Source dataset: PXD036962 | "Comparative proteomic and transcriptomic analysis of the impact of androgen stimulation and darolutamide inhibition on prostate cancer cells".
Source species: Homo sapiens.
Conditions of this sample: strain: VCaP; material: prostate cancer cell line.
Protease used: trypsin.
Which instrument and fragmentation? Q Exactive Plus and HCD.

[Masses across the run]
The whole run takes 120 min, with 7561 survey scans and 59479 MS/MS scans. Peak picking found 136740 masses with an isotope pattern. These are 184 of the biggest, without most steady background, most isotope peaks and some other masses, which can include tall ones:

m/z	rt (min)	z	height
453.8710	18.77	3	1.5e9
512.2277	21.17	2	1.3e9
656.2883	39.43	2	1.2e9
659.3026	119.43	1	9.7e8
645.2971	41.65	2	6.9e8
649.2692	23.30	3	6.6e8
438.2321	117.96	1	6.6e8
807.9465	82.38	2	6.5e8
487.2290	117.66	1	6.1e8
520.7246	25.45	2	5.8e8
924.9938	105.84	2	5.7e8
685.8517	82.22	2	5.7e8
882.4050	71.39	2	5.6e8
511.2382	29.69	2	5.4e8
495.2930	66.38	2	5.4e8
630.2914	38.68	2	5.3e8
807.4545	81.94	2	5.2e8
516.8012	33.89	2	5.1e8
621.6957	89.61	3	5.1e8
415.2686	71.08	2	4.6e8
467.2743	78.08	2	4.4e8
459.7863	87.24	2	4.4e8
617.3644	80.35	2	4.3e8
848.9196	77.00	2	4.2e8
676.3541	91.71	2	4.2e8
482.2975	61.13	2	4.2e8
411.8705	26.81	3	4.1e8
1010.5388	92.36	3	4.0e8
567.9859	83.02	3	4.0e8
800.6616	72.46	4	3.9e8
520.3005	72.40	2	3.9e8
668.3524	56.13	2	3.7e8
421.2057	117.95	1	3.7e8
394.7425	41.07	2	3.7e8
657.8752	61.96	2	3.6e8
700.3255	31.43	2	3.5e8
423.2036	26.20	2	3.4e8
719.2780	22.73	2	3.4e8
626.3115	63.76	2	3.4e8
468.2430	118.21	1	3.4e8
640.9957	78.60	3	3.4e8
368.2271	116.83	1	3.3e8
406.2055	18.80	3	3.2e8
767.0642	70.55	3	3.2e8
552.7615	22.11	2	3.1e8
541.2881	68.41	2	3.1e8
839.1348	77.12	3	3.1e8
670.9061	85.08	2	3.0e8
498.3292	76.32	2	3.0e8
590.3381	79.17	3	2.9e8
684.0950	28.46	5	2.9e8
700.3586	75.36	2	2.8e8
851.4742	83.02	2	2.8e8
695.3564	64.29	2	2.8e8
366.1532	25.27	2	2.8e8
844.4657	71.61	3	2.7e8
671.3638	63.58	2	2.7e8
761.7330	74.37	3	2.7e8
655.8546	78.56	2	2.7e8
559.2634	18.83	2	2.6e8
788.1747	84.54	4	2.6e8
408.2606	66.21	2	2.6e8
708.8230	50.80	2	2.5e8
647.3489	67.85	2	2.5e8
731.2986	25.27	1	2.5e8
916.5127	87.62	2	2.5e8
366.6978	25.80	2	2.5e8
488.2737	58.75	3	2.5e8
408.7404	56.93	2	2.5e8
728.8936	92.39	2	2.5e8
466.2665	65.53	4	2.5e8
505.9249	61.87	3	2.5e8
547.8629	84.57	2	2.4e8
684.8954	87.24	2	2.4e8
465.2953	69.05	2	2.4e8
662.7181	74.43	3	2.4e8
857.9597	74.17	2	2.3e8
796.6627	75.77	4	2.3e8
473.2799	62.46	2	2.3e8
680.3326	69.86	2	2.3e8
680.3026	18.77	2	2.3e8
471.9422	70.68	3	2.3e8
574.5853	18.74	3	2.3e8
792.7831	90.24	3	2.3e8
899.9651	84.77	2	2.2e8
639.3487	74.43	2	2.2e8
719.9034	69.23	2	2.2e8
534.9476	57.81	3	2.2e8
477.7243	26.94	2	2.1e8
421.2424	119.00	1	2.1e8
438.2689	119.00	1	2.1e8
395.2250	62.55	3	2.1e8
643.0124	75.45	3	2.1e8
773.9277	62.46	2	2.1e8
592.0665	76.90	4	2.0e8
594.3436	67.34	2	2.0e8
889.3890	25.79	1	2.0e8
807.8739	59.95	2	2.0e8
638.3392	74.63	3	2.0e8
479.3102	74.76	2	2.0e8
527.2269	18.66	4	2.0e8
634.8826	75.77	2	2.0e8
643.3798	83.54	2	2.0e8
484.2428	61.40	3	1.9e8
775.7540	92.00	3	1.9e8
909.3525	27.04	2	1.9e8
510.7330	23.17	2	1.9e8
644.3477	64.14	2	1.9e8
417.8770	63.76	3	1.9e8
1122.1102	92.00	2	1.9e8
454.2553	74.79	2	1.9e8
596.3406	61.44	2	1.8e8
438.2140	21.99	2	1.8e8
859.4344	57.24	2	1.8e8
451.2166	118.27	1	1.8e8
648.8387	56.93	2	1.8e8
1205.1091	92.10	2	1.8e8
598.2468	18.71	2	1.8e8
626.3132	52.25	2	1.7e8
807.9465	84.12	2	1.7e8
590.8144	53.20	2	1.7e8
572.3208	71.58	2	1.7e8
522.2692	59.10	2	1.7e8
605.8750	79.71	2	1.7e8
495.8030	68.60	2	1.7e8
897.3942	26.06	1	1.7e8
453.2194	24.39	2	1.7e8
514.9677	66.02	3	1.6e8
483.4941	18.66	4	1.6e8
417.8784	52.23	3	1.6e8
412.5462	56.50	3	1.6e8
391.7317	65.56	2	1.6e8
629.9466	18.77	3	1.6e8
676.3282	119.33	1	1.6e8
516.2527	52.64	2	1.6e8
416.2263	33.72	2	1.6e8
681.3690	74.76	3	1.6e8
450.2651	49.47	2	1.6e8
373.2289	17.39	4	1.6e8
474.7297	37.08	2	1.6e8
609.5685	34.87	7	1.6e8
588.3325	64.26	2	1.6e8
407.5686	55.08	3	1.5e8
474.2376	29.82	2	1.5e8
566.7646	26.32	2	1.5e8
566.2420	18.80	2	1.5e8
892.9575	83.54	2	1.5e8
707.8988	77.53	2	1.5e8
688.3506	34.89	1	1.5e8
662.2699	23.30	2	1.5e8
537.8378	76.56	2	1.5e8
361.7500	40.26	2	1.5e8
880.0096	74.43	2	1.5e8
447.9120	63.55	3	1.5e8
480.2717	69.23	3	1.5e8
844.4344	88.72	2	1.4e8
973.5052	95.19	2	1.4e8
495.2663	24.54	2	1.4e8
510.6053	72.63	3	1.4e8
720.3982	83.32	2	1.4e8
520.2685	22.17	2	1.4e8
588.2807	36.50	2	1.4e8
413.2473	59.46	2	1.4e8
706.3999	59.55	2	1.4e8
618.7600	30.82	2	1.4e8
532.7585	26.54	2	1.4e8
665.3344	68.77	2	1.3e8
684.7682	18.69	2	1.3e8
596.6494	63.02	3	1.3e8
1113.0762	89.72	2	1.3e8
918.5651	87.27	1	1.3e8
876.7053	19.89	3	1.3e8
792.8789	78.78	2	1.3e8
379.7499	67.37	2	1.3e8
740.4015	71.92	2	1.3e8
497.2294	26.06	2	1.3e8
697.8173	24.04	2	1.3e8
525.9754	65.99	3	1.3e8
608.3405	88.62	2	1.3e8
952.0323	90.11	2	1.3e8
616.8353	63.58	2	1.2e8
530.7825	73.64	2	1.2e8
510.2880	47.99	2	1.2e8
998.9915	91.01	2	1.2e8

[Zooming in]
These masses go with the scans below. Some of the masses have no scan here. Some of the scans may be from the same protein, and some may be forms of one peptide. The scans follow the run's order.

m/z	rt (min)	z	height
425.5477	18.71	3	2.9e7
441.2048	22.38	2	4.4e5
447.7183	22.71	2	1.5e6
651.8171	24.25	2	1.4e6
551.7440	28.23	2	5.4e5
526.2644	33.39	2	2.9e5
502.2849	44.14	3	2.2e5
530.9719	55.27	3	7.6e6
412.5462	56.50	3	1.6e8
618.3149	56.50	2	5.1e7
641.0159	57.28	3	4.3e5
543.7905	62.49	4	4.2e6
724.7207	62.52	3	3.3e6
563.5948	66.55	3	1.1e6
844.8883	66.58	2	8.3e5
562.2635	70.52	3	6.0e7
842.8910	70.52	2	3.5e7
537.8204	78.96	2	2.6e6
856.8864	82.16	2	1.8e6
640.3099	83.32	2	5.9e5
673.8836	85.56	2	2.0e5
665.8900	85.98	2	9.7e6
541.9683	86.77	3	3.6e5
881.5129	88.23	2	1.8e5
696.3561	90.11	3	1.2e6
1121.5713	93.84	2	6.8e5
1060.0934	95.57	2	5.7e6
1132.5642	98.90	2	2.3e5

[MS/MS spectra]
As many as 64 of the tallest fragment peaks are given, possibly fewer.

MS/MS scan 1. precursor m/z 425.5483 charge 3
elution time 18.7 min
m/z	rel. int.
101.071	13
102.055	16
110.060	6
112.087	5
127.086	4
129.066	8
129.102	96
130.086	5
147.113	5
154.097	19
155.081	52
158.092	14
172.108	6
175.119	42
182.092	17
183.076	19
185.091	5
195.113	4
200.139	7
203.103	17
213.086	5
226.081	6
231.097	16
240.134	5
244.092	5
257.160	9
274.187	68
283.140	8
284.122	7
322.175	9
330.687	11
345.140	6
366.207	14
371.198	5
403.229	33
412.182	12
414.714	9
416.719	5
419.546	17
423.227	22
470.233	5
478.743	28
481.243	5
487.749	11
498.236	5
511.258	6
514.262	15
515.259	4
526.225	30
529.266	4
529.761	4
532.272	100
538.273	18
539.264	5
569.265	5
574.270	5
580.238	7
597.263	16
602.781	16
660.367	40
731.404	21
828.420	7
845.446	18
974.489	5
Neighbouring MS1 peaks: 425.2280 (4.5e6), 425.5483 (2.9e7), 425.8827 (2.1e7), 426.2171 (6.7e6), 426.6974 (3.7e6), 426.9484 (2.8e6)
Labelled peaks:
175.119	y1 +R
274.187	y2 +V
403.229	y3 +E
532.272	y4 +E
660.367	y5 +K
330.687	y5^2
731.404	y6 +A
366.207	y6^2
845.446	y7 +N
423.227	y7^2
974.489	y8 +E
487.749	y8^2
538.273	y9^2 +T
158.092	y1-17
257.160	y2-17
514.262	y4-18
322.175	y5-17^2
828.420	y7-17
414.714	y7-17^2
478.743	y8-18^2
529.266	y9-18^2
529.761	y9-17^2
182.092	b2-18
183.076	b2-17
283.140	b3-18
284.122	b3-17
412.182	b4-18
526.225	b5-18
597.263	b6-18
101.071	a1
172.108	a2
419.546	prec-18^3
200.139	int. AK
203.103	int. TE-28
213.086	int. TE-18
226.081	int. EN-18
231.097	int. TE
244.092	int. EN
345.140	int. TEN
102.055	Imm-E
112.087	Imm-R-17
Candidate: QATENAKEEVR
Reliability: 0.99

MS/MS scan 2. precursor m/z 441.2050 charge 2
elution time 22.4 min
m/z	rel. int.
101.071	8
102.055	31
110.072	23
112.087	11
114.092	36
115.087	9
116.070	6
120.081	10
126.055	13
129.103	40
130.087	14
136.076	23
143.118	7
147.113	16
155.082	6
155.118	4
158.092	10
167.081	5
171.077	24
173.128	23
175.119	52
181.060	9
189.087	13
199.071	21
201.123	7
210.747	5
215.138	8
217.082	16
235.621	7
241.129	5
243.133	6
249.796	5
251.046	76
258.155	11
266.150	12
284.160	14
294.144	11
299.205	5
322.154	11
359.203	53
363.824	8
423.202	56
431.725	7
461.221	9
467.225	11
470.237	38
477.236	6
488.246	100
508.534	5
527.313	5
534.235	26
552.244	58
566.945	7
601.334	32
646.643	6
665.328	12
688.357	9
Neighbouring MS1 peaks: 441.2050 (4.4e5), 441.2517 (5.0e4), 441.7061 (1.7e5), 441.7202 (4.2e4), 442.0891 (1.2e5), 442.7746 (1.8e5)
Labelled peaks:
175.119	y1 +R
322.154	y2 +M(+15.99)
423.202	y3 +T
552.244	y4 +E
665.328	y5 +I
217.082	b2 +ES
158.092	y1-17
258.155	y2-64
359.203	y3-64
488.246	y4-64
534.235	y4-18
601.334	y5-64
199.071	b2-18
102.055	a1
189.087	a2
112.087	Imm-R-17
Candidate: ESIETM(+15.99)R
Reliability: 0.99

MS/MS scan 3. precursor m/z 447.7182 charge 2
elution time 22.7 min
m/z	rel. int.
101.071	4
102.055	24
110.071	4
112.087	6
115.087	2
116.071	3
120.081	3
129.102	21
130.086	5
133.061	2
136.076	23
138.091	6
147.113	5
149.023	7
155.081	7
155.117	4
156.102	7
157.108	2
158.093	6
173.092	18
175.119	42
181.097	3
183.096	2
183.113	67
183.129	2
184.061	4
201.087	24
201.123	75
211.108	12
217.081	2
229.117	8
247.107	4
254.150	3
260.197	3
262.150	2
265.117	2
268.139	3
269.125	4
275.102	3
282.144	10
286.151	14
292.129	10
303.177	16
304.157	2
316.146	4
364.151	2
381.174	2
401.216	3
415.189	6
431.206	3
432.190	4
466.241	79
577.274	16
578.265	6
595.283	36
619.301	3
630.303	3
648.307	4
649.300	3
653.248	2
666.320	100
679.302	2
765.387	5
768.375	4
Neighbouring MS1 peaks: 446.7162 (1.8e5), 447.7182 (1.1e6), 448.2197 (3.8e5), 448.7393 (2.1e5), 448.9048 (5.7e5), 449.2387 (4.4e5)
Labelled peaks:
175.119	y1 +R
303.177	y2 +Q
466.241	y3 +Y
595.283	y4 +E
666.320	y5 +A
765.387	y6 +V
229.117	b2 +EV
157.108	y1-18
158.093	y1-17
286.151	y2-17
577.274	y4-18
648.307	y5-18
649.300	y5-17
211.108	b2-18
282.144	b3-18
102.055	a1
201.123	a2
173.092	int. AE-28
201.087	int. AE
292.129	int. YQ
364.151	int. AEY
101.071	Imm-Q
112.087	Imm-R-17
136.076	Imm-Y
Candidate: EVAEYQR
Reliability: 0.99

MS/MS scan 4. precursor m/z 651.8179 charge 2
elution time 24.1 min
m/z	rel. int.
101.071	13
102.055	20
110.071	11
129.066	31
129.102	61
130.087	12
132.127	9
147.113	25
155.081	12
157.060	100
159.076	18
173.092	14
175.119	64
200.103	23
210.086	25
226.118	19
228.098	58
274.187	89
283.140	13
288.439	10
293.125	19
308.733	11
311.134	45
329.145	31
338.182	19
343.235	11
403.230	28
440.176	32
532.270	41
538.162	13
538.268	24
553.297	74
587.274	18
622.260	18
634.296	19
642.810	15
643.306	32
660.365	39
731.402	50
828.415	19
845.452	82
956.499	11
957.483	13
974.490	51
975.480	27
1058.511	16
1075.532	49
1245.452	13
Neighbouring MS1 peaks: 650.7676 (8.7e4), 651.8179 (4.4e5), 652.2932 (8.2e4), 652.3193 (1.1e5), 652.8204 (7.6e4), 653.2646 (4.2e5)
Relative to scan 1, the neutral mass is about 28.00 Da heavier. Recurring here: scan 1's y2, y3, y4, y5, y6, y7, y8 and y9^2.
Labelled peaks:
175.119	y1 +R
274.187	y2 +V
403.230	y3 +E
532.270	y4 +E
660.365	y5 +K
731.402	y6 +A
845.452	y7 +N
974.490	y8 +E
1075.532	y9 +T
538.268	y9^2
157.060	b1 +(+27.99)-Q
228.098	b2 +A
329.145	b3 +T
828.415	y7-17
1058.511	y9-17
210.086	b2-18
311.134	b3-18
440.176	b4-18
129.066	a1
200.103	a2
642.810	prec-18^2
643.306	prec-17^2
155.081	int. AT-18
173.092	int. AT
101.071	Imm-Q
102.055	Imm-E
Candidate: (+27.99)-QATENAKEEVR
Reliability: 0.90

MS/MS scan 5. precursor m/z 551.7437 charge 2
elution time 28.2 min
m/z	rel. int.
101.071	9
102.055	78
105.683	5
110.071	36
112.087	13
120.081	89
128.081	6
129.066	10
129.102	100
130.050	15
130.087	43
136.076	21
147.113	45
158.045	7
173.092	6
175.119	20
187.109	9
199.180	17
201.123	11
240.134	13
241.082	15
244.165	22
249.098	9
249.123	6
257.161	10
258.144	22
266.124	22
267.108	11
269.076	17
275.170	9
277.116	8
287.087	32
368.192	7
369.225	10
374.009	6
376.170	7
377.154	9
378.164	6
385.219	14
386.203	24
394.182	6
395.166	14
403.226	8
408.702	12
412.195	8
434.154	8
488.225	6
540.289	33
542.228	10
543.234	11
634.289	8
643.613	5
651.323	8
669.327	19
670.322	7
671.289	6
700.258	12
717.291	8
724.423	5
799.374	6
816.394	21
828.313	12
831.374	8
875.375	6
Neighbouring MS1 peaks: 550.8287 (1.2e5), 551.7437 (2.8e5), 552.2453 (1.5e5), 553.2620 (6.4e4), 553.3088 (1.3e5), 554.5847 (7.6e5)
Labelled peaks:
147.113	y1 +K
275.170	y2 +Q
403.226	y3 +Q
540.289	y4 +H
669.327	y5 +E
816.394	y6 +F
408.702	y6^2
158.045	b1 +(+27.99)-E
287.087	b2 +E
434.154	b3 +F
700.258	b5 +EH
828.313	b6 +Q
129.102	y1-18
130.087	y1-17
257.161	y2-18
258.144	y2-17
385.219	y3-18
386.203	y3-17
651.323	y5-18
799.374	y6-17
269.076	b2-18
130.050	a1
543.234	prec-17^2
249.098	int. EH-18
249.123	int. EF-28
266.124	int. HQ
267.108	int. EH
277.116	int. EF
377.154	int. EHQ-18
394.182	int. HQQ
395.166	int. EHQ
101.071	Imm-Q
102.055	Imm-E
110.071	Imm-H
120.081	Imm-F
Candidate: (+27.99)-EEFEHQQK
Reliability: 0.90

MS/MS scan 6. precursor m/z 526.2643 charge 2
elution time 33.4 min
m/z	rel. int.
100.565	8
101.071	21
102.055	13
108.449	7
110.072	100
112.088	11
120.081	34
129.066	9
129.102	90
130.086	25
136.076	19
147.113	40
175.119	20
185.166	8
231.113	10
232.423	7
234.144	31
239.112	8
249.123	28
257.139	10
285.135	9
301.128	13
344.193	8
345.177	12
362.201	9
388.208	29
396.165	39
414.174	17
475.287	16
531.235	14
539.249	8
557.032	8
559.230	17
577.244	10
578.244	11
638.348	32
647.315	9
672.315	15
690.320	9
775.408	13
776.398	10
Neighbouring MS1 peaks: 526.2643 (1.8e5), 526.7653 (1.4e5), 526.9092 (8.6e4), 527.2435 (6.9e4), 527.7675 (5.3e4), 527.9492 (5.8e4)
Labelled peaks:
147.113	y1 +K
234.144	y2 +S
362.201	y3 +Q
475.287	y4 +I
638.348	y5 +Y
775.408	y6 +H
388.208	y6^2
414.174	b3 +EFH
577.244	b4 +Y
690.320	b5 +I
129.102	y1-18
130.086	y1-17
344.193	y3-18
345.177	y3-17
396.165	b3-18
559.230	b4-18
672.315	b5-18
102.055	a1
249.123	a2
257.139	int. FH-28
285.135	int. FH
301.128	int. HY
101.071	Imm-Q
110.072	Imm-H
120.081	Imm-F
136.076	Imm-Y
Candidate: EFHYIQSK
Reliability: 0.99

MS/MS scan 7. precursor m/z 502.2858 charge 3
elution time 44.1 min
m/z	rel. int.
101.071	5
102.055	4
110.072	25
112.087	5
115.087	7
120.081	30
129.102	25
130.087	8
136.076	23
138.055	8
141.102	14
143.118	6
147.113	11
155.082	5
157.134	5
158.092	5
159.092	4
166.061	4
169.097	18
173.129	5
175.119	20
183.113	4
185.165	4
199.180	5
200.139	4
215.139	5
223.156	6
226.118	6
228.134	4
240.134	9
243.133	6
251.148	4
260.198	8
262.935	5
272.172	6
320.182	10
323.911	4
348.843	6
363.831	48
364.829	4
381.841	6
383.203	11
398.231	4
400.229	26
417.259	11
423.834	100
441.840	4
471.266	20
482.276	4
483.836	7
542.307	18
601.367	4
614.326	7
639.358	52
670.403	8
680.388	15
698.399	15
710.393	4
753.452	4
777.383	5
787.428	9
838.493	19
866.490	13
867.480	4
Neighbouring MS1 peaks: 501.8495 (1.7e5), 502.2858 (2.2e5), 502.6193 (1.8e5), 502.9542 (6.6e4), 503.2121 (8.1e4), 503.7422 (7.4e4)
Labelled peaks:
175.119	y1 +R
400.229	y4 +PGA
471.266	y5 +A
542.307	y6 +A
639.358	y7 +P
320.182	y7^2
710.393	y8 +A
417.259	b3 +LFR
698.399	b6 +PPS
398.231	b7^2 +P
866.490	b8 +A
482.276	b9^2 +P
158.092	y1-17
383.203	y4-17
614.326	y13-17^2
680.388	b6-18
670.403	a6
838.493	a8
226.118	int. APG
240.134	int. APA
112.087	Imm-R-17
120.081	Imm-F
Candidate: LFRPPSPAPAAPGAR
Reliability: 0.99

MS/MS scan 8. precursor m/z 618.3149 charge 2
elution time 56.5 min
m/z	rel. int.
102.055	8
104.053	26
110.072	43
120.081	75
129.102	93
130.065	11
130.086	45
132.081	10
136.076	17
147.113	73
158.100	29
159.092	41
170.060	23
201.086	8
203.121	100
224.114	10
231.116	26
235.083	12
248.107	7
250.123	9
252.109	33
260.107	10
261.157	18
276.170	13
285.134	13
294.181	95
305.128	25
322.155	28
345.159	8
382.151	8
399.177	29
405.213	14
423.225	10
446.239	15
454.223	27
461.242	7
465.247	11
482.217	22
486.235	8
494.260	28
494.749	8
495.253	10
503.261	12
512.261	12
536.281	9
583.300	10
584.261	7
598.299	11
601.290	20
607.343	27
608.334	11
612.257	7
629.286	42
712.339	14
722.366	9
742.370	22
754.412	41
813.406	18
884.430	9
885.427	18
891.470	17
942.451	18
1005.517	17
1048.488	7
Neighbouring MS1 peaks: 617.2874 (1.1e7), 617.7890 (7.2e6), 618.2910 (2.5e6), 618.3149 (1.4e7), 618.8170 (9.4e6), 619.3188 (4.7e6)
Labelled peaks:
147.113	y1 +K
294.181	y2 +F
423.225	y3 +E
494.260	y4 +A
607.343	y5 +I
754.412	y6 +F
891.470	y7 +H
446.239	y7^2
1005.517	y8 +N
503.261	y8^2
231.116	b2 +MV
345.159	b3 +N
482.217	b4 +H
629.286	b5 +F
742.370	b6 +I
813.406	b7 +A
942.451	b8 +E
129.102	y1-18
130.086	y1-17
276.170	y2-18
405.213	y3-18
494.749	y8-17^2
612.257	b5-17
203.121	a2
454.223	a4
601.290	a5
201.086	int. AE
224.114	int. NH-28
252.109	int. NH
285.134	int. HF
399.177	int. NHF
461.242	int. FIAE
512.261	int. NHFI
102.055	Imm-E
104.053	Imm-M
110.072	Imm-H
120.081	Imm-F
495.253	y8-17^2 M+1
Candidate: MVNHFIAEFK
Reliability: 0.99

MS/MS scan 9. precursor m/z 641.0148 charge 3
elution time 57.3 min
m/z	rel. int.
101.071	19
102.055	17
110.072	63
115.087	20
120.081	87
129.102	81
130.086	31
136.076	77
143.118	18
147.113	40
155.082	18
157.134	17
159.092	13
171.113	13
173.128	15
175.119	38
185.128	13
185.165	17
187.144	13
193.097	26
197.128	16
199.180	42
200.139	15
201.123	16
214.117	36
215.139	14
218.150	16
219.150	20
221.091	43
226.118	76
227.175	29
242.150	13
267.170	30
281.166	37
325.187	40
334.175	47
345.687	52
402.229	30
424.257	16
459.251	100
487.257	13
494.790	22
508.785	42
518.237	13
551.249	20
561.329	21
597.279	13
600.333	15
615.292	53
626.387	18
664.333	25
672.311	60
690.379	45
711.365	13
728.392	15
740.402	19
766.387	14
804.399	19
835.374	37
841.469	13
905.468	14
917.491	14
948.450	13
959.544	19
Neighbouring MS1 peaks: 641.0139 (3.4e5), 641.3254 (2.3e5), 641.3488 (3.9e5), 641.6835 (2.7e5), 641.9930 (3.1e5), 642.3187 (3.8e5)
Labelled peaks:
147.113	y1 +K
218.150	y2 +A
551.249	y5 +GM(+15.99)E
664.333	y6 +L
905.468	y8 +LQ
561.329	b5
281.166	b5^2
345.687	b6^2 +E
402.229	b7^2 +L
917.491	b8 +N
459.251	b8^2
508.785	b9^2 +V
129.102	y1-18
130.086	y1-17
200.139	y2-18
201.123	y2-17
600.333	y6-64
728.392	y7-64
101.071	Imm-Q
102.055	Imm-E
110.072	Imm-H
Candidate: GRPLHELNVLQLGM(+15.99)EAK
Reliability: 0.99

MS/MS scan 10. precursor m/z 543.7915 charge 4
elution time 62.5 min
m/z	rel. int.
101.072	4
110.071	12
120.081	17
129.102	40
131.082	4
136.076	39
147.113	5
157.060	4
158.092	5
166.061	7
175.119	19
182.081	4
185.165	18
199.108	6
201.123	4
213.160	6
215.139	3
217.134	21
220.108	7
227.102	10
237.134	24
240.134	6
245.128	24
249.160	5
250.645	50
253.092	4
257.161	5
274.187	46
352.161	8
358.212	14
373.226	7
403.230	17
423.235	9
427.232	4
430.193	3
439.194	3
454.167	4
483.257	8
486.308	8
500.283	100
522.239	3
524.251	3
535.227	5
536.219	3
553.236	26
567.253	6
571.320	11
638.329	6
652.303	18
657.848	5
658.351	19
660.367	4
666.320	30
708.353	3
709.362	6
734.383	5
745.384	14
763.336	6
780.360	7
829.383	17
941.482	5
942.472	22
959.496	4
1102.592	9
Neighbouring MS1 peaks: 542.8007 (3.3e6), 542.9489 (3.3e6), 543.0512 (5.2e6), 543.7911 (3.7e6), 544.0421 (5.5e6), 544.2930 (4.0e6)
Labelled peaks:
175.119	y1 +R
274.187	y2 +V
403.230	y3 +E
500.283	y4 +P
250.645	y4^2
571.320	y5 +A
658.351	y6 +S
745.384	y7 +S
1102.592	y10 +PFL
237.134	b2 +VH
352.161	b3 +D
439.194	b4 +S
553.236	b5 +N
666.320	b6 +I
829.383	b7 +Y
942.472	b8 +I
657.848	b11^2 +KPF
158.092	y1-17
257.161	y2-17
483.257	y4-17
535.227	b5-18
638.329	a6
199.108	int. PE-28
201.123	int. LS
217.134	int. PF-28
227.102	int. PE
245.128	int. PF
253.092	int. HD
358.212	int. PFL
373.226	int. KPF
430.193	int. DSNI
454.167	int. HDSN
486.308	int. IKPF
110.071	Imm-H
120.081	Imm-F
136.076	Imm-Y
Candidate: VHDSNIYIKPFLSSAPEVR
Reliability: 0.99

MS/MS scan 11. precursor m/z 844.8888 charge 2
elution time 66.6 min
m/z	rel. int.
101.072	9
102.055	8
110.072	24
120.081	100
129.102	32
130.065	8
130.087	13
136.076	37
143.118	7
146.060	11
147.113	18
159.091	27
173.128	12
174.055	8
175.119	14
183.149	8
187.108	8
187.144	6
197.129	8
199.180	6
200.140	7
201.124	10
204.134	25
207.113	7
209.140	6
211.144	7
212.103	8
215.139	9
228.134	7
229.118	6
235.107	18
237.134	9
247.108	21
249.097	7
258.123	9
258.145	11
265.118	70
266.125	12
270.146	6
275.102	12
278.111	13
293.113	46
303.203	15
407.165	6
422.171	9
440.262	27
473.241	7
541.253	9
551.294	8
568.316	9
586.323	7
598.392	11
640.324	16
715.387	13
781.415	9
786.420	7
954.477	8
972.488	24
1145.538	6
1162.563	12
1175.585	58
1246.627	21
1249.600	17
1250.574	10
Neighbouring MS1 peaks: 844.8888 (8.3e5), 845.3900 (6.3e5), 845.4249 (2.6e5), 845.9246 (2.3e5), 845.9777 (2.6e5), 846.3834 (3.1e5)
Labelled peaks:
147.113	y1 +K
204.134	y2 +G
303.203	y3 +V
440.262	y4 +H
568.316	y5 +Q
715.387	y6 +F
786.420	y7 +A
972.488	y9 +EG
1162.563	y10 +W(+3.99)
1249.600	y11 +S
293.113	b2 +EY
129.102	y1-18
130.087	y1-17
187.108	y2-17
551.294	y5-17
954.477	y9-18
1145.538	y10-17
275.102	b2-18
422.171	b3-18
102.055	a1
265.118	a2
207.113	int. FS-28
209.140	int. HV-28
235.107	int. FS
237.134	int. HV
266.125	int. QH
278.111	int. SW(+3.99)
101.072	Imm-Q
110.072	Imm-H
120.081	Imm-F
136.076	Imm-Y
159.091	Imm-W
Candidate: EYFSW(+3.99)EGAFQHVGK
Reliability: 0.90

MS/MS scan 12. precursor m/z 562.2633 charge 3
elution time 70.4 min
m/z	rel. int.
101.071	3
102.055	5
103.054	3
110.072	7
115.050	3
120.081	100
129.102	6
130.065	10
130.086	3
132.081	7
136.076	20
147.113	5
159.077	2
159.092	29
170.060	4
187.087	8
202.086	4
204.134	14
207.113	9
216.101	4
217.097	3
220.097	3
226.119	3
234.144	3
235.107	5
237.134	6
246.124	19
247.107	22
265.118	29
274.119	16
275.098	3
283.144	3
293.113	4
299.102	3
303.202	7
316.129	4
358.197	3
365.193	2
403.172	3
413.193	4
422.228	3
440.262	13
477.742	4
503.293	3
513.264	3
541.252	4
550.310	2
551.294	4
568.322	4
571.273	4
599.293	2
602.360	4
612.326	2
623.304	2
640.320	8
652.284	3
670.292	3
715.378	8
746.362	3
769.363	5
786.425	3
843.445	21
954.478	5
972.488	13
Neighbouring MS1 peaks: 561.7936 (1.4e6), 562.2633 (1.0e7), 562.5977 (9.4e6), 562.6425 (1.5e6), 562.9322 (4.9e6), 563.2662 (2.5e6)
Against scan 11, this peptide measures about 3.99 Da lighter. Recurring here: that scan's b2, y1, y2, y3, y4, y5, y7 and y9.
Labelled peaks:
147.113	y1 +K
204.134	y2 +G
303.202	y3 +V
440.262	y4 +H
568.322	y5 +Q
358.197	y6^2 +F
786.425	y7 +A
843.445	y8 +G
422.228	y8^2
972.488	y9 +E
623.304	y11^2 +SW
293.113	b2 +EY
129.102	y1-18
130.086	y1-17
551.294	y5-17
954.478	y9-18
477.742	y9-18^2
571.273	y10-17^2
769.363	y13-18^2
102.055	a1
265.118	a2
207.113	int. FS-28
217.097	int. FS-18
235.107	int. FS
237.134	int. HV
246.124	int. SW-28
274.119	int. SW
316.129	int. WE
365.193	int. QHV
413.193	int. FQH
101.071	Imm-Q
110.072	Imm-H
120.081	Imm-F
136.076	Imm-Y
159.092	Imm-W
Candidate: EYFSWEGAFQHVGK
Reliability: 0.99

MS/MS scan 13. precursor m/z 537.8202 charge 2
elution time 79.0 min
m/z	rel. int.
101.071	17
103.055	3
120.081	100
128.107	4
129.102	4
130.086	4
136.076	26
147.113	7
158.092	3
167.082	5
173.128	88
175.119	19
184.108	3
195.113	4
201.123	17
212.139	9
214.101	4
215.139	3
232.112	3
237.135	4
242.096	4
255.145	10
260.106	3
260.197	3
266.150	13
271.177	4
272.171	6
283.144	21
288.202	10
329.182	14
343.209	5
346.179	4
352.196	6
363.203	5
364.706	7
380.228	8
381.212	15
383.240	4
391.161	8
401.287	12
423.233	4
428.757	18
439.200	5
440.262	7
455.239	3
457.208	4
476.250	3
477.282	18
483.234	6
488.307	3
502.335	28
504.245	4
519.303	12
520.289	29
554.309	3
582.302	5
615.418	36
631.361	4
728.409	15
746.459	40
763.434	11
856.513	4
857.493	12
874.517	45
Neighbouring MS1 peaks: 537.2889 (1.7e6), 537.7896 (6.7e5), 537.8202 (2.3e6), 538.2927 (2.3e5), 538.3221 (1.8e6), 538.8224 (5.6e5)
Labelled peaks:
175.119	y1 +R
288.202	y2 +L
401.287	y3 +L
502.335	y4 +T
615.418	y5 +L
746.459	y6 +M
874.517	y7 +Q
201.123	b2 +SI
329.182	b3 +Q
158.092	y1-17
271.177	y2-17
856.513	y7-18
857.493	y7-17
428.757	y7-18^2
173.128	a2
215.139	int. LT
232.112	int. QM-28
260.106	int. QM
346.179	int. MLT
101.071	Imm-Q
Candidate: SIQMLTLLR
Reliability: 0.99

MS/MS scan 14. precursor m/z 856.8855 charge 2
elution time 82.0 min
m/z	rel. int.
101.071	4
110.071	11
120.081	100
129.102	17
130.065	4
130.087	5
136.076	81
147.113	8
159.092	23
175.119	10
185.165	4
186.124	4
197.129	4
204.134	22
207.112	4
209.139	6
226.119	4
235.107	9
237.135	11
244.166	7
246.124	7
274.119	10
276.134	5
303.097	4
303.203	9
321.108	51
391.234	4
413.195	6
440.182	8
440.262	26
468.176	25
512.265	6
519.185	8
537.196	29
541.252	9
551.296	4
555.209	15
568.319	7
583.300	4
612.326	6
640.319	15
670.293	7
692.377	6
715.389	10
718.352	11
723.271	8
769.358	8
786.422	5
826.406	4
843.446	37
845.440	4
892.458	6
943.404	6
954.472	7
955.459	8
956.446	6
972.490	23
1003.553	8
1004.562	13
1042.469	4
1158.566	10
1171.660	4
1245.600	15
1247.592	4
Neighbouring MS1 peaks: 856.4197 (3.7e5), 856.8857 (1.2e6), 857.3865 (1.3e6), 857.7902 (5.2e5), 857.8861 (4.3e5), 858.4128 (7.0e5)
Relative to scan 12, this peptide measures about 27.99 Da heavier. Shared peaks include scan 12's y1, y2, y3, y4, y5, y7, y8 and y9. Moved by the same mass: that scan's b2 to 321.108.
Labelled peaks:
147.113	y1 +K
204.134	y2 +G
303.203	y3 +V
440.262	y4 +H
568.319	y5 +Q
715.389	y6 +F
786.422	y7 +A
843.446	y8 +G
972.490	y9 +E
1158.566	y10 +W
1245.600	y11 +S
321.108	b2 +(+27.99)-EY
468.176	b3 +F
555.209	b4 +S
129.102	y1-18
130.087	y1-17
186.124	y2-18
551.296	y5-17
954.472	y9-18
955.459	y9-17
769.358	y13-18^2
303.097	b2-18
537.196	b4-18
723.271	b5-18
440.182	a3
207.112	int. FS-28
209.139	int. HV-28
235.107	int. FS
237.135	int. HV
246.124	int. SW-28
274.119	int. SW
276.134	int. FQ
413.195	int. FQH
101.071	Imm-Q
110.071	Imm-H
120.081	Imm-F
136.076	Imm-Y
159.092	Imm-W
Candidate: (+27.99)-EYFSWEGAFQHVGK
Reliability: 0.90

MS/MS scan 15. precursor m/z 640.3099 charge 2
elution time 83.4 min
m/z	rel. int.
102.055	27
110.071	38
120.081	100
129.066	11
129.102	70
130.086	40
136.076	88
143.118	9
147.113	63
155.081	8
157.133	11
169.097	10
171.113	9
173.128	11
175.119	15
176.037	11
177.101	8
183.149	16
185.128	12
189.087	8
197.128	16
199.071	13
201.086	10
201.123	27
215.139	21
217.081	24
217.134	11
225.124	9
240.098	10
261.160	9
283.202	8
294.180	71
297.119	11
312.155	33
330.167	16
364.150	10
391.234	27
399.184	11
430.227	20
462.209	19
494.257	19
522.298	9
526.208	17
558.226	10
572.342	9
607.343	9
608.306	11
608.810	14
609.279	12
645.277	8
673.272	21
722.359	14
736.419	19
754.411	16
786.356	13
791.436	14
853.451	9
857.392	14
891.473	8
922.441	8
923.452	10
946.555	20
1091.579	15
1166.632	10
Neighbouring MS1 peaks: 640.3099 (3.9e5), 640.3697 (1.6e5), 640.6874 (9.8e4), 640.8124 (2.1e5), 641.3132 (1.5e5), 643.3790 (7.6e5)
Compared with scan 8, this peptide measures about 43.99 Da heavier. Recurring here: that scan's y1, y2, y4, y5, y6 and y7. Shifted by that mass: scan 8's b4 to 526.208, b5 to 673.272, b6 to 786.356, b7 to 857.392.
Labelled peaks:
147.113	y1 +K
294.180	y2 +F
494.257	y4 +AE
607.343	y5 +I
754.411	y6 +F
891.473	y7 +H
176.037	b1 +(+27.99)-M(+15.99)
526.208	b4 +VNH
673.272	b5 +F
786.356	b6 +I
857.392	b7 +A
129.102	y1-18
130.086	y1-17
462.209	b4-64
609.279	b5-64
722.359	b6-64
922.441	b8-64
645.277	a5
608.306	prec-64^2
102.055	Imm-E
110.071	Imm-H
120.081	Imm-F
608.810	prec-64^2 M+1
Candidate: (+27.99)-M(+15.99)VNHFIAEFK
Reliability: 0.90

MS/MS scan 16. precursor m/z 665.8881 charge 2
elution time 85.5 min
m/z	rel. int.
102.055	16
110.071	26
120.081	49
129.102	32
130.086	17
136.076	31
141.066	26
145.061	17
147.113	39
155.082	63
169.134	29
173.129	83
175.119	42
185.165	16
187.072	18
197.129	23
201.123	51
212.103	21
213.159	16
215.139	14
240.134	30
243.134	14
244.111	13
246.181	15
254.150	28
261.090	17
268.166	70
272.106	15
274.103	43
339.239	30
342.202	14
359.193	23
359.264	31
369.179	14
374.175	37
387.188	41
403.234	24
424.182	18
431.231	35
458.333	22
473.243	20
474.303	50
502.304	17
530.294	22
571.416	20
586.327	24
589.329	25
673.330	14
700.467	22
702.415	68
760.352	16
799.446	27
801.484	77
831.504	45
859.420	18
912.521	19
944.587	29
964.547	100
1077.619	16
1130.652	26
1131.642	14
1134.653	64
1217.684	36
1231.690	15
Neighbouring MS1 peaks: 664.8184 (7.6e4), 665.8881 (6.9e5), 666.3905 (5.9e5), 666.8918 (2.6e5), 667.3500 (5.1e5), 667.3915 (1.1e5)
Labelled peaks:
147.113	y1 +K
246.181	y2 +V
359.264	y3 +L
458.333	y4 +V
571.416	y5 +L
700.467	y6 +E
831.504	y7 +M
944.587	y8 +I
1130.652	y10 +GE
1217.684	y11 +S
201.123	b2 +IS
387.188	b4 +GE
760.352	b7 +IME
129.102	y1-18
130.086	y1-17
240.134	b3-18
369.179	b4-18
173.129	a2
359.193	a4
274.103	int. SGE
342.202	int. ELV
374.175	int. EIM
473.243	int. MELV
102.055	Imm-E
Candidate: ISGEIMELVLVK
Reliability: 0.99
Another precursor seems to contribute: VPGLYVIDSIVR/2 at m/z 665.89, with y1 175.119, b2 197.129, b3 254.150, y4 474.303, b5 530.294, y5 589.329, y6 702.415, y7 801.484, y8 964.547, y10 1134.653

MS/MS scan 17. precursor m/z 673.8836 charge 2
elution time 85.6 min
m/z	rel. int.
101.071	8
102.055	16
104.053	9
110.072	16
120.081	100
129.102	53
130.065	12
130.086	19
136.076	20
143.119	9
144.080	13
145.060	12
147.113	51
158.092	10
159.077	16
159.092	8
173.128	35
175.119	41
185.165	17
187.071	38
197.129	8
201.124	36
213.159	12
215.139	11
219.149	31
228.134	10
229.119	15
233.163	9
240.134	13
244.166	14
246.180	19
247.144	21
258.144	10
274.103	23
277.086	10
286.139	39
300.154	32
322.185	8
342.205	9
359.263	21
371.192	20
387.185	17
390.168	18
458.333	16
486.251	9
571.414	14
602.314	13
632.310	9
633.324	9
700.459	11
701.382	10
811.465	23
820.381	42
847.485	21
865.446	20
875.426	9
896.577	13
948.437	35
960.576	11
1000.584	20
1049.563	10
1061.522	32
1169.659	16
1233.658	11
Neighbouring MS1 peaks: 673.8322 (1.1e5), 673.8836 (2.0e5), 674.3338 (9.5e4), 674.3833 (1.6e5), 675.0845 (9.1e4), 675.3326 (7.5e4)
Compared with scan 16, the neutral mass is about 15.99 Da heavier. Recurring here: scan 16's b2, b4, y1, y2, y3, y4, y5 and y6. Shifted by that mass: that scan's y7 to 847.485, y8 to 960.576, y11 to 1233.658.
Labelled peaks:
147.113	y1 +K
246.180	y2 +V
359.263	y3 +L
458.333	y4 +V
571.414	y5 +L
700.459	y6 +E
847.485	y7 +M(+15.99)
960.576	y8 +I
1233.658	y11 +SGE
201.124	b2 +IS
258.144	b3 +G
387.185	b4 +E
129.102	y1-18
130.086	y1-17
896.577	y8-64
240.134	b3-18
173.128	a2
274.103	int. SGE
300.154	int. GEI
390.168	int. EIM(+15.99)
102.055	Imm-E
104.053	Imm-M
Candidate: ISGEIM(+15.99)ELVLVK
Reliability: 0.99
Another precursor seems to contribute: DAVLQGMFYFR/2 at m/z 673.83, with y1 175.119, b2 187.071, b3 286.139, y2 322.185, y6 820.381, y7 948.437, y8 1061.522

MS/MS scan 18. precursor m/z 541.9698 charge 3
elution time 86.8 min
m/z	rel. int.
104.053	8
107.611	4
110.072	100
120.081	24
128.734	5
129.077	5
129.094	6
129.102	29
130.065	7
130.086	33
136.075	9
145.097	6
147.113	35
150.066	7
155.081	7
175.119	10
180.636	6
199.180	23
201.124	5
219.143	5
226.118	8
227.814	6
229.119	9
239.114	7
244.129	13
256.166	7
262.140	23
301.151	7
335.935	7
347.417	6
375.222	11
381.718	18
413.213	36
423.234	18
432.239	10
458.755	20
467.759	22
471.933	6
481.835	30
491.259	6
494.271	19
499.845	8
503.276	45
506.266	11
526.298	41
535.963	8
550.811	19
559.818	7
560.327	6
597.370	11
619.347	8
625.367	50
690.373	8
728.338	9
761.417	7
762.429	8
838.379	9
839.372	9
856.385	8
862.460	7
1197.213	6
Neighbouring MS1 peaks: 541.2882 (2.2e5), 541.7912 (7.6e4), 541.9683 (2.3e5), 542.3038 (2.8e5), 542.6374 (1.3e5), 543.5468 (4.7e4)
Labelled peaks:
147.113	y1 +K
262.140	y2 +D
375.222	y3 +L
506.266	y4 +M
619.347	y5 +L
761.417	y7 +AA
862.460	y8 +T
413.213	b3 +(+27.99)-RLD
526.298	b4 +L
625.367	b5 +V
762.429	b6 +H
381.718	b6^2
432.239	b7^2 +T
467.759	b8^2 +A
503.276	b9^2 +A
559.818	b10^2 +L
129.102	y1-18
130.086	y1-17
244.129	y2-18
491.259	y9-18^2
423.234	b7-18^2
458.755	b8-18^2
494.271	b9-18^2
550.811	b10-18^2
597.370	a5
535.963	prec-18^3
201.124	int. LD-28
229.119	int. LD
239.114	int. HT
256.166	int. AAL
104.053	Imm-M
110.072	Imm-H
Candidate: (+27.99)-RLDLVHTAALMLDK
Reliability: 0.85
Other contenders: other, 0.15

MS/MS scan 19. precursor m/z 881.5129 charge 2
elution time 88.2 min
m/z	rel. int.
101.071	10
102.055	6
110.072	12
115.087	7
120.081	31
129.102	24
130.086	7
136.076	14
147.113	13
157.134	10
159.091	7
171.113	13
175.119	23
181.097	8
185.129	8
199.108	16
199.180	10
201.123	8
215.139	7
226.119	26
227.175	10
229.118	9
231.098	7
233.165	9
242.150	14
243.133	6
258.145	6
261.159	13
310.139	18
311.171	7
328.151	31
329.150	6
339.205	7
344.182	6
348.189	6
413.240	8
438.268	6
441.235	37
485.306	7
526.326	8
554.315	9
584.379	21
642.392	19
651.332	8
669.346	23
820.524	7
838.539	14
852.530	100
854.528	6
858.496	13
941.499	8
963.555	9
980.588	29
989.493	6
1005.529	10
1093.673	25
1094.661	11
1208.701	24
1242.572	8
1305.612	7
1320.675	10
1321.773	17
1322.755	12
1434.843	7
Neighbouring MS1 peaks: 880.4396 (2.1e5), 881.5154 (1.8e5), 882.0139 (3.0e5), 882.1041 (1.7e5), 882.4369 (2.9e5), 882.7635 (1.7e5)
Labelled peaks:
175.119	y1 +R
642.392	y6
852.530	y8 +PL
980.588	y9 +Q
1093.673	y10 +L
1208.701	y11 +D
1321.773	y12 +L
199.108	b2 +PT
328.151	b3 +E
441.235	b4 +L
554.315	b5 +L
669.346	b6 +D
963.555	y9-17
181.097	b2-18
310.139	b3-18
651.332	b6-18
171.113	a2
413.240	a4
526.326	a5
157.134	int. AL-28
185.129	int. AL
199.180	int. LL-28
201.123	int. LD-28
215.139	int. EL-28
226.119	int. QP
227.175	int. LL
229.118	int. LD
231.098	int. TE
242.150	int. LQ
243.133	int. EL
258.145	int. VSA
339.205	int. LQP
344.182	int. TEL
101.071	Imm-Q
102.055	Imm-E
Candidate: PTELLDLQPLPVSALR
Reliability: 0.99

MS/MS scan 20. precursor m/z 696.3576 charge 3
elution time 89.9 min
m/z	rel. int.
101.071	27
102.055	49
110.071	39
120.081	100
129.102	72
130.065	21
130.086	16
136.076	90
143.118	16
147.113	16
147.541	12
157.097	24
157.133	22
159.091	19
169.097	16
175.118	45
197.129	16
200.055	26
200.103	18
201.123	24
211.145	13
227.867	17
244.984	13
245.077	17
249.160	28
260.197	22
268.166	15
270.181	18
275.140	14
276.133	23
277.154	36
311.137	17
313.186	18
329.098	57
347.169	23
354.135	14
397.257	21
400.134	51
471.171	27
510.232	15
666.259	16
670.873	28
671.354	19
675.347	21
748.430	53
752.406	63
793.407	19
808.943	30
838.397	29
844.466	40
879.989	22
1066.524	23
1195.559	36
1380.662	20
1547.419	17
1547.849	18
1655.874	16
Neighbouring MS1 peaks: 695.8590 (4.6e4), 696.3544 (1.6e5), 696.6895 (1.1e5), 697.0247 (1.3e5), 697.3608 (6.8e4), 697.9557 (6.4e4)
Labelled peaks:
147.113	y1 +K
260.197	y2 +L
397.257	y3 +H
675.347	y5 +YD
1066.524	y8 +EVY
1195.559	y9 +E
157.097	b2 +GV
270.181	b3 +I
130.086	y1-17
129.102	a2
313.186	int. QAI
347.169	int. FQA
510.232	int. YFQA
101.071	Imm-Q
102.055	Imm-E
110.071	Imm-H
120.081	Imm-F
136.076	Imm-Y
Candidate: GVIYFQAIEEVYYDHLK
Reliability: 0.95

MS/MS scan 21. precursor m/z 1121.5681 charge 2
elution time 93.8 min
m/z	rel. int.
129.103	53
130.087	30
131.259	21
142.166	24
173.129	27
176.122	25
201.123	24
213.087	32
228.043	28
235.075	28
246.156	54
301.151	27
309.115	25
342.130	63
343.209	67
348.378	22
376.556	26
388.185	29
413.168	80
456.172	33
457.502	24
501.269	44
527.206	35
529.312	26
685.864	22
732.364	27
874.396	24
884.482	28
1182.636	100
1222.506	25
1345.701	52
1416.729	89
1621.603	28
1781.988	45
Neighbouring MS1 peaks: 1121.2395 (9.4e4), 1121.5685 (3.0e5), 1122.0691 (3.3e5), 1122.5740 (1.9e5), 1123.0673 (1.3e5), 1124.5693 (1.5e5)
Labelled peaks:
301.151	y3 +GD(-18.01)K
388.185	y4 +S
501.269	y5 +L
884.482	y9
1182.636	y13
1345.701	y14 +Y
1416.729	y15 +A
201.123	b2 +SI
129.103	y1-18
130.087	y1-17
173.129	a2
342.130	int. PDE
413.168	int. PDEA
456.172	int. NPDE
Candidate: SINPDEAVAYGAAVQAAILSGD(-18.01)K
Reliability: 0.35
Other contenders: other, 0.65

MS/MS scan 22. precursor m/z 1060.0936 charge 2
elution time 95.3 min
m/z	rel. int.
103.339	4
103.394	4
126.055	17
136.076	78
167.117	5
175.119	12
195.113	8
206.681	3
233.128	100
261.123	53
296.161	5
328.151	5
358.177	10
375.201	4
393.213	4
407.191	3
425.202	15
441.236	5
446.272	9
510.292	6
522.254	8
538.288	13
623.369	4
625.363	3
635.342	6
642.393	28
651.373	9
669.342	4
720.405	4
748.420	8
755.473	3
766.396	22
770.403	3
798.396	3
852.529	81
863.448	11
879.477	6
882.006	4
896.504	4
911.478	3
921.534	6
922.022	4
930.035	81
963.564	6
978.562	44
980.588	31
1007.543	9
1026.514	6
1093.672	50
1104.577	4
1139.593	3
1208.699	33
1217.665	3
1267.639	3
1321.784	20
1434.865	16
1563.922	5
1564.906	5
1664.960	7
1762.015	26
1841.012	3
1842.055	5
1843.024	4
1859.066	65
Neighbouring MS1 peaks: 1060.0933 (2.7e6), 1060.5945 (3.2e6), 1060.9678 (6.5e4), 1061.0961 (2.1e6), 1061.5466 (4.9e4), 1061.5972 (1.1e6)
Compared with scan 19, this peptide measures about 357.16 Da heavier. The peaks in common include that scan's y1, y6, y8, y9, y10, y11 and y12. Shifted by that mass: scan 19's b4 to 798.396 (b7 here), b6 to 1026.514 (b9 here).
Labelled peaks:
175.119	y1 +R
446.272	y4 +SAL
642.393	y6 +PV
755.473	y7 +L
852.529	y8 +P
980.588	y9 +Q
1093.672	y10 +L
1208.699	y11 +D
1321.784	y12 +L
1434.865	y13 +L
1563.922	y14 +E
1664.960	y15 +T
1762.015	y16 +P
1859.066	y17 +P
930.035	y17^2
978.562	y18^2 +P
261.123	b2 +YP
358.177	b3 +P
798.396	b7
1026.514	b9 +LD
1139.593	b10 +L
625.363	y6-17
963.564	y9-17
233.128	a2
770.403	a7
167.117	int. PP-28
195.113	int. PP
296.161	int. PPT
328.151	int. PTE
393.213	int. PPPT
425.202	int. PPTE
441.236	int. PTEL
522.254	int. PPPTE
538.288	int. PPTEL
635.342	int. PPPTEL
651.373	int. PPTELL
669.342	int. PTELLD
136.076	Imm-Y
Candidate: YPPPTELLDLQPLPVSALR
Reliability: 0.99

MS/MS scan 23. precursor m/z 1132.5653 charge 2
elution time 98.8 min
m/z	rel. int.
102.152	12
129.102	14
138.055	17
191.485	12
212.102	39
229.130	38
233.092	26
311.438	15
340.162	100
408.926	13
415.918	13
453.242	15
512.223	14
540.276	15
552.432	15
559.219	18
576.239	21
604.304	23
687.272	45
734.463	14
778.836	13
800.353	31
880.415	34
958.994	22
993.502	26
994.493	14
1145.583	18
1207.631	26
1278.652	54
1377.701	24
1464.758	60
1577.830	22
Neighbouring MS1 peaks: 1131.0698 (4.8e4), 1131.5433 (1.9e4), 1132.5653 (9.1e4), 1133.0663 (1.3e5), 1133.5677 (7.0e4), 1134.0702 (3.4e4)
Labelled peaks:
604.304	y5
880.415	y7 +FE
993.502	y8 +L
1207.631	y10 +TL
1278.652	y11 +A
1464.758	y13 +SV
1577.830	y14 +L
958.994	y17^2 +PNQ
233.092	b2 +(+27.99)-GF
559.219	b5 +DPN
687.272	b6 +Q
800.353	b7 +L
129.102	y1-18
212.102	int. PN
340.162	int. PNQ
453.242	int. PNQL
540.276	int. PNQLS
Candidate: (+27.99)-GFDPNQLSVATLLFEGDREK
Reliability: 0.80
Other contenders: other, 0.20

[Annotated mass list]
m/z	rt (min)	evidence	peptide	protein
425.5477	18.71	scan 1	QATENAKEEVR	EEF1G
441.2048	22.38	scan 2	ESIETM(+15.99)R	TMED1
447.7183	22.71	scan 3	EVAEYQR	PHLDB2
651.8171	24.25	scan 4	(+27.99)-QATENAKEEVR	EEF1G
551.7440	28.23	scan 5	(+27.99)-EEFEHQQK	HSPA8
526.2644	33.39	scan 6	EFHYIQSK	STEAP1
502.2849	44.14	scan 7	LFRPPSPAPAAPGAR	YRDC
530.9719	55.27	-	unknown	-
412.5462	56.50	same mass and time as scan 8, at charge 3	MVNHFIAEFK	HSPA8
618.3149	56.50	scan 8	MVNHFIAEFK	HSPA8
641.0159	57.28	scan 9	GRPLHELNVLQLGM(+15.99)EAK	VPS13C
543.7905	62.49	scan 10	VHDSNIYIKPFLSSAPEVR	PPM1H
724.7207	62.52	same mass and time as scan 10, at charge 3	VHDSNIYIKPFLSSAPEVR	PPM1H
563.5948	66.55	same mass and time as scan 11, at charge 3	EYFSW(+3.99)EGAFQHVGK	EEF1G
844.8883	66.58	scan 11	EYFSW(+3.99)EGAFQHVGK	EEF1G
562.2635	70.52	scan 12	EYFSWEGAFQHVGK	EEF1G
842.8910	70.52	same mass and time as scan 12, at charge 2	EYFSWEGAFQHVGK	EEF1G
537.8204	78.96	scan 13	SIQMLTLLR	TMED1
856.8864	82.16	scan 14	(+27.99)-EYFSWEGAFQHVGK	EEF1G
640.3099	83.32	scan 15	(+27.99)-M(+15.99)VNHFIAEFK	HSPA8
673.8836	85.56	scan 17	ISGEIM(+15.99)ELVLVK	VPS13C
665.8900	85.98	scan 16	ISGEIMELVLVK	VPS13C
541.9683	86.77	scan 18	(+27.99)-RLDLVHTAALMLDK	SNRNP200
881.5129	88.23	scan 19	PTELLDLQPLPVSALR	SNRNP200
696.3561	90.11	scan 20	GVIYFQAIEEVYYDHLK	PHLDB2
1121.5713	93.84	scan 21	SINPDEAVAYGAAVQAAILSGD(-18.01)K (only a guess)	HSPA8, if the peptide is right
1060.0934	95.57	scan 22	YPPPTELLDLQPLPVSALR	SNRNP200
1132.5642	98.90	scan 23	(+27.99)-GFDPNQLSVATLLFEGDREK (uncertain)	AGPS, if the peptide is right

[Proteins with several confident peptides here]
- Scans 1, 4, 11, 12 and 14: 2 peptides of Elongation factor 1-gamma (EEF1G, P26641). These scans cover residues 126-136 and 415-428 of its 437 residues.
- Scans 2 and 13: 2 peptides of Transmembrane emp24 domain-containing protein 1 (TMED1, Q13445). These scans cover residues 156-162 and 168-176 of its 227 residues.
- Scans 3 and 20: 2 peptides of Pleckstrin homology-like domain family B member 2 (PHLDB2, Q86SQ0). These scans cover residues 750-756 and 1187-1203 of its 1253 residues.
- Scans 5, 8 and 15: 2 peptides of Heat shock cognate 71 kDa protein (HSPA8, P11142). These scans cover residues 237-246 and 590-597 of its 646 residues. Scan 21 may belong here too.
- Scans 9, 16 and 17: 2 peptides of Intermembrane lipid transfer protein VPS13C (VPS13C, Q709C8). These scans cover residues 1446-1462 and 2706-2717 of its 3753 residues.
- Scans 18, 19 and 22: 3 peptides of U5 small nuclear ribonucleoprotein 200 kDa helicase (SNRNP200, O75643). These scans cover residues 953-966 and 1295-1313 of its 2136 residues.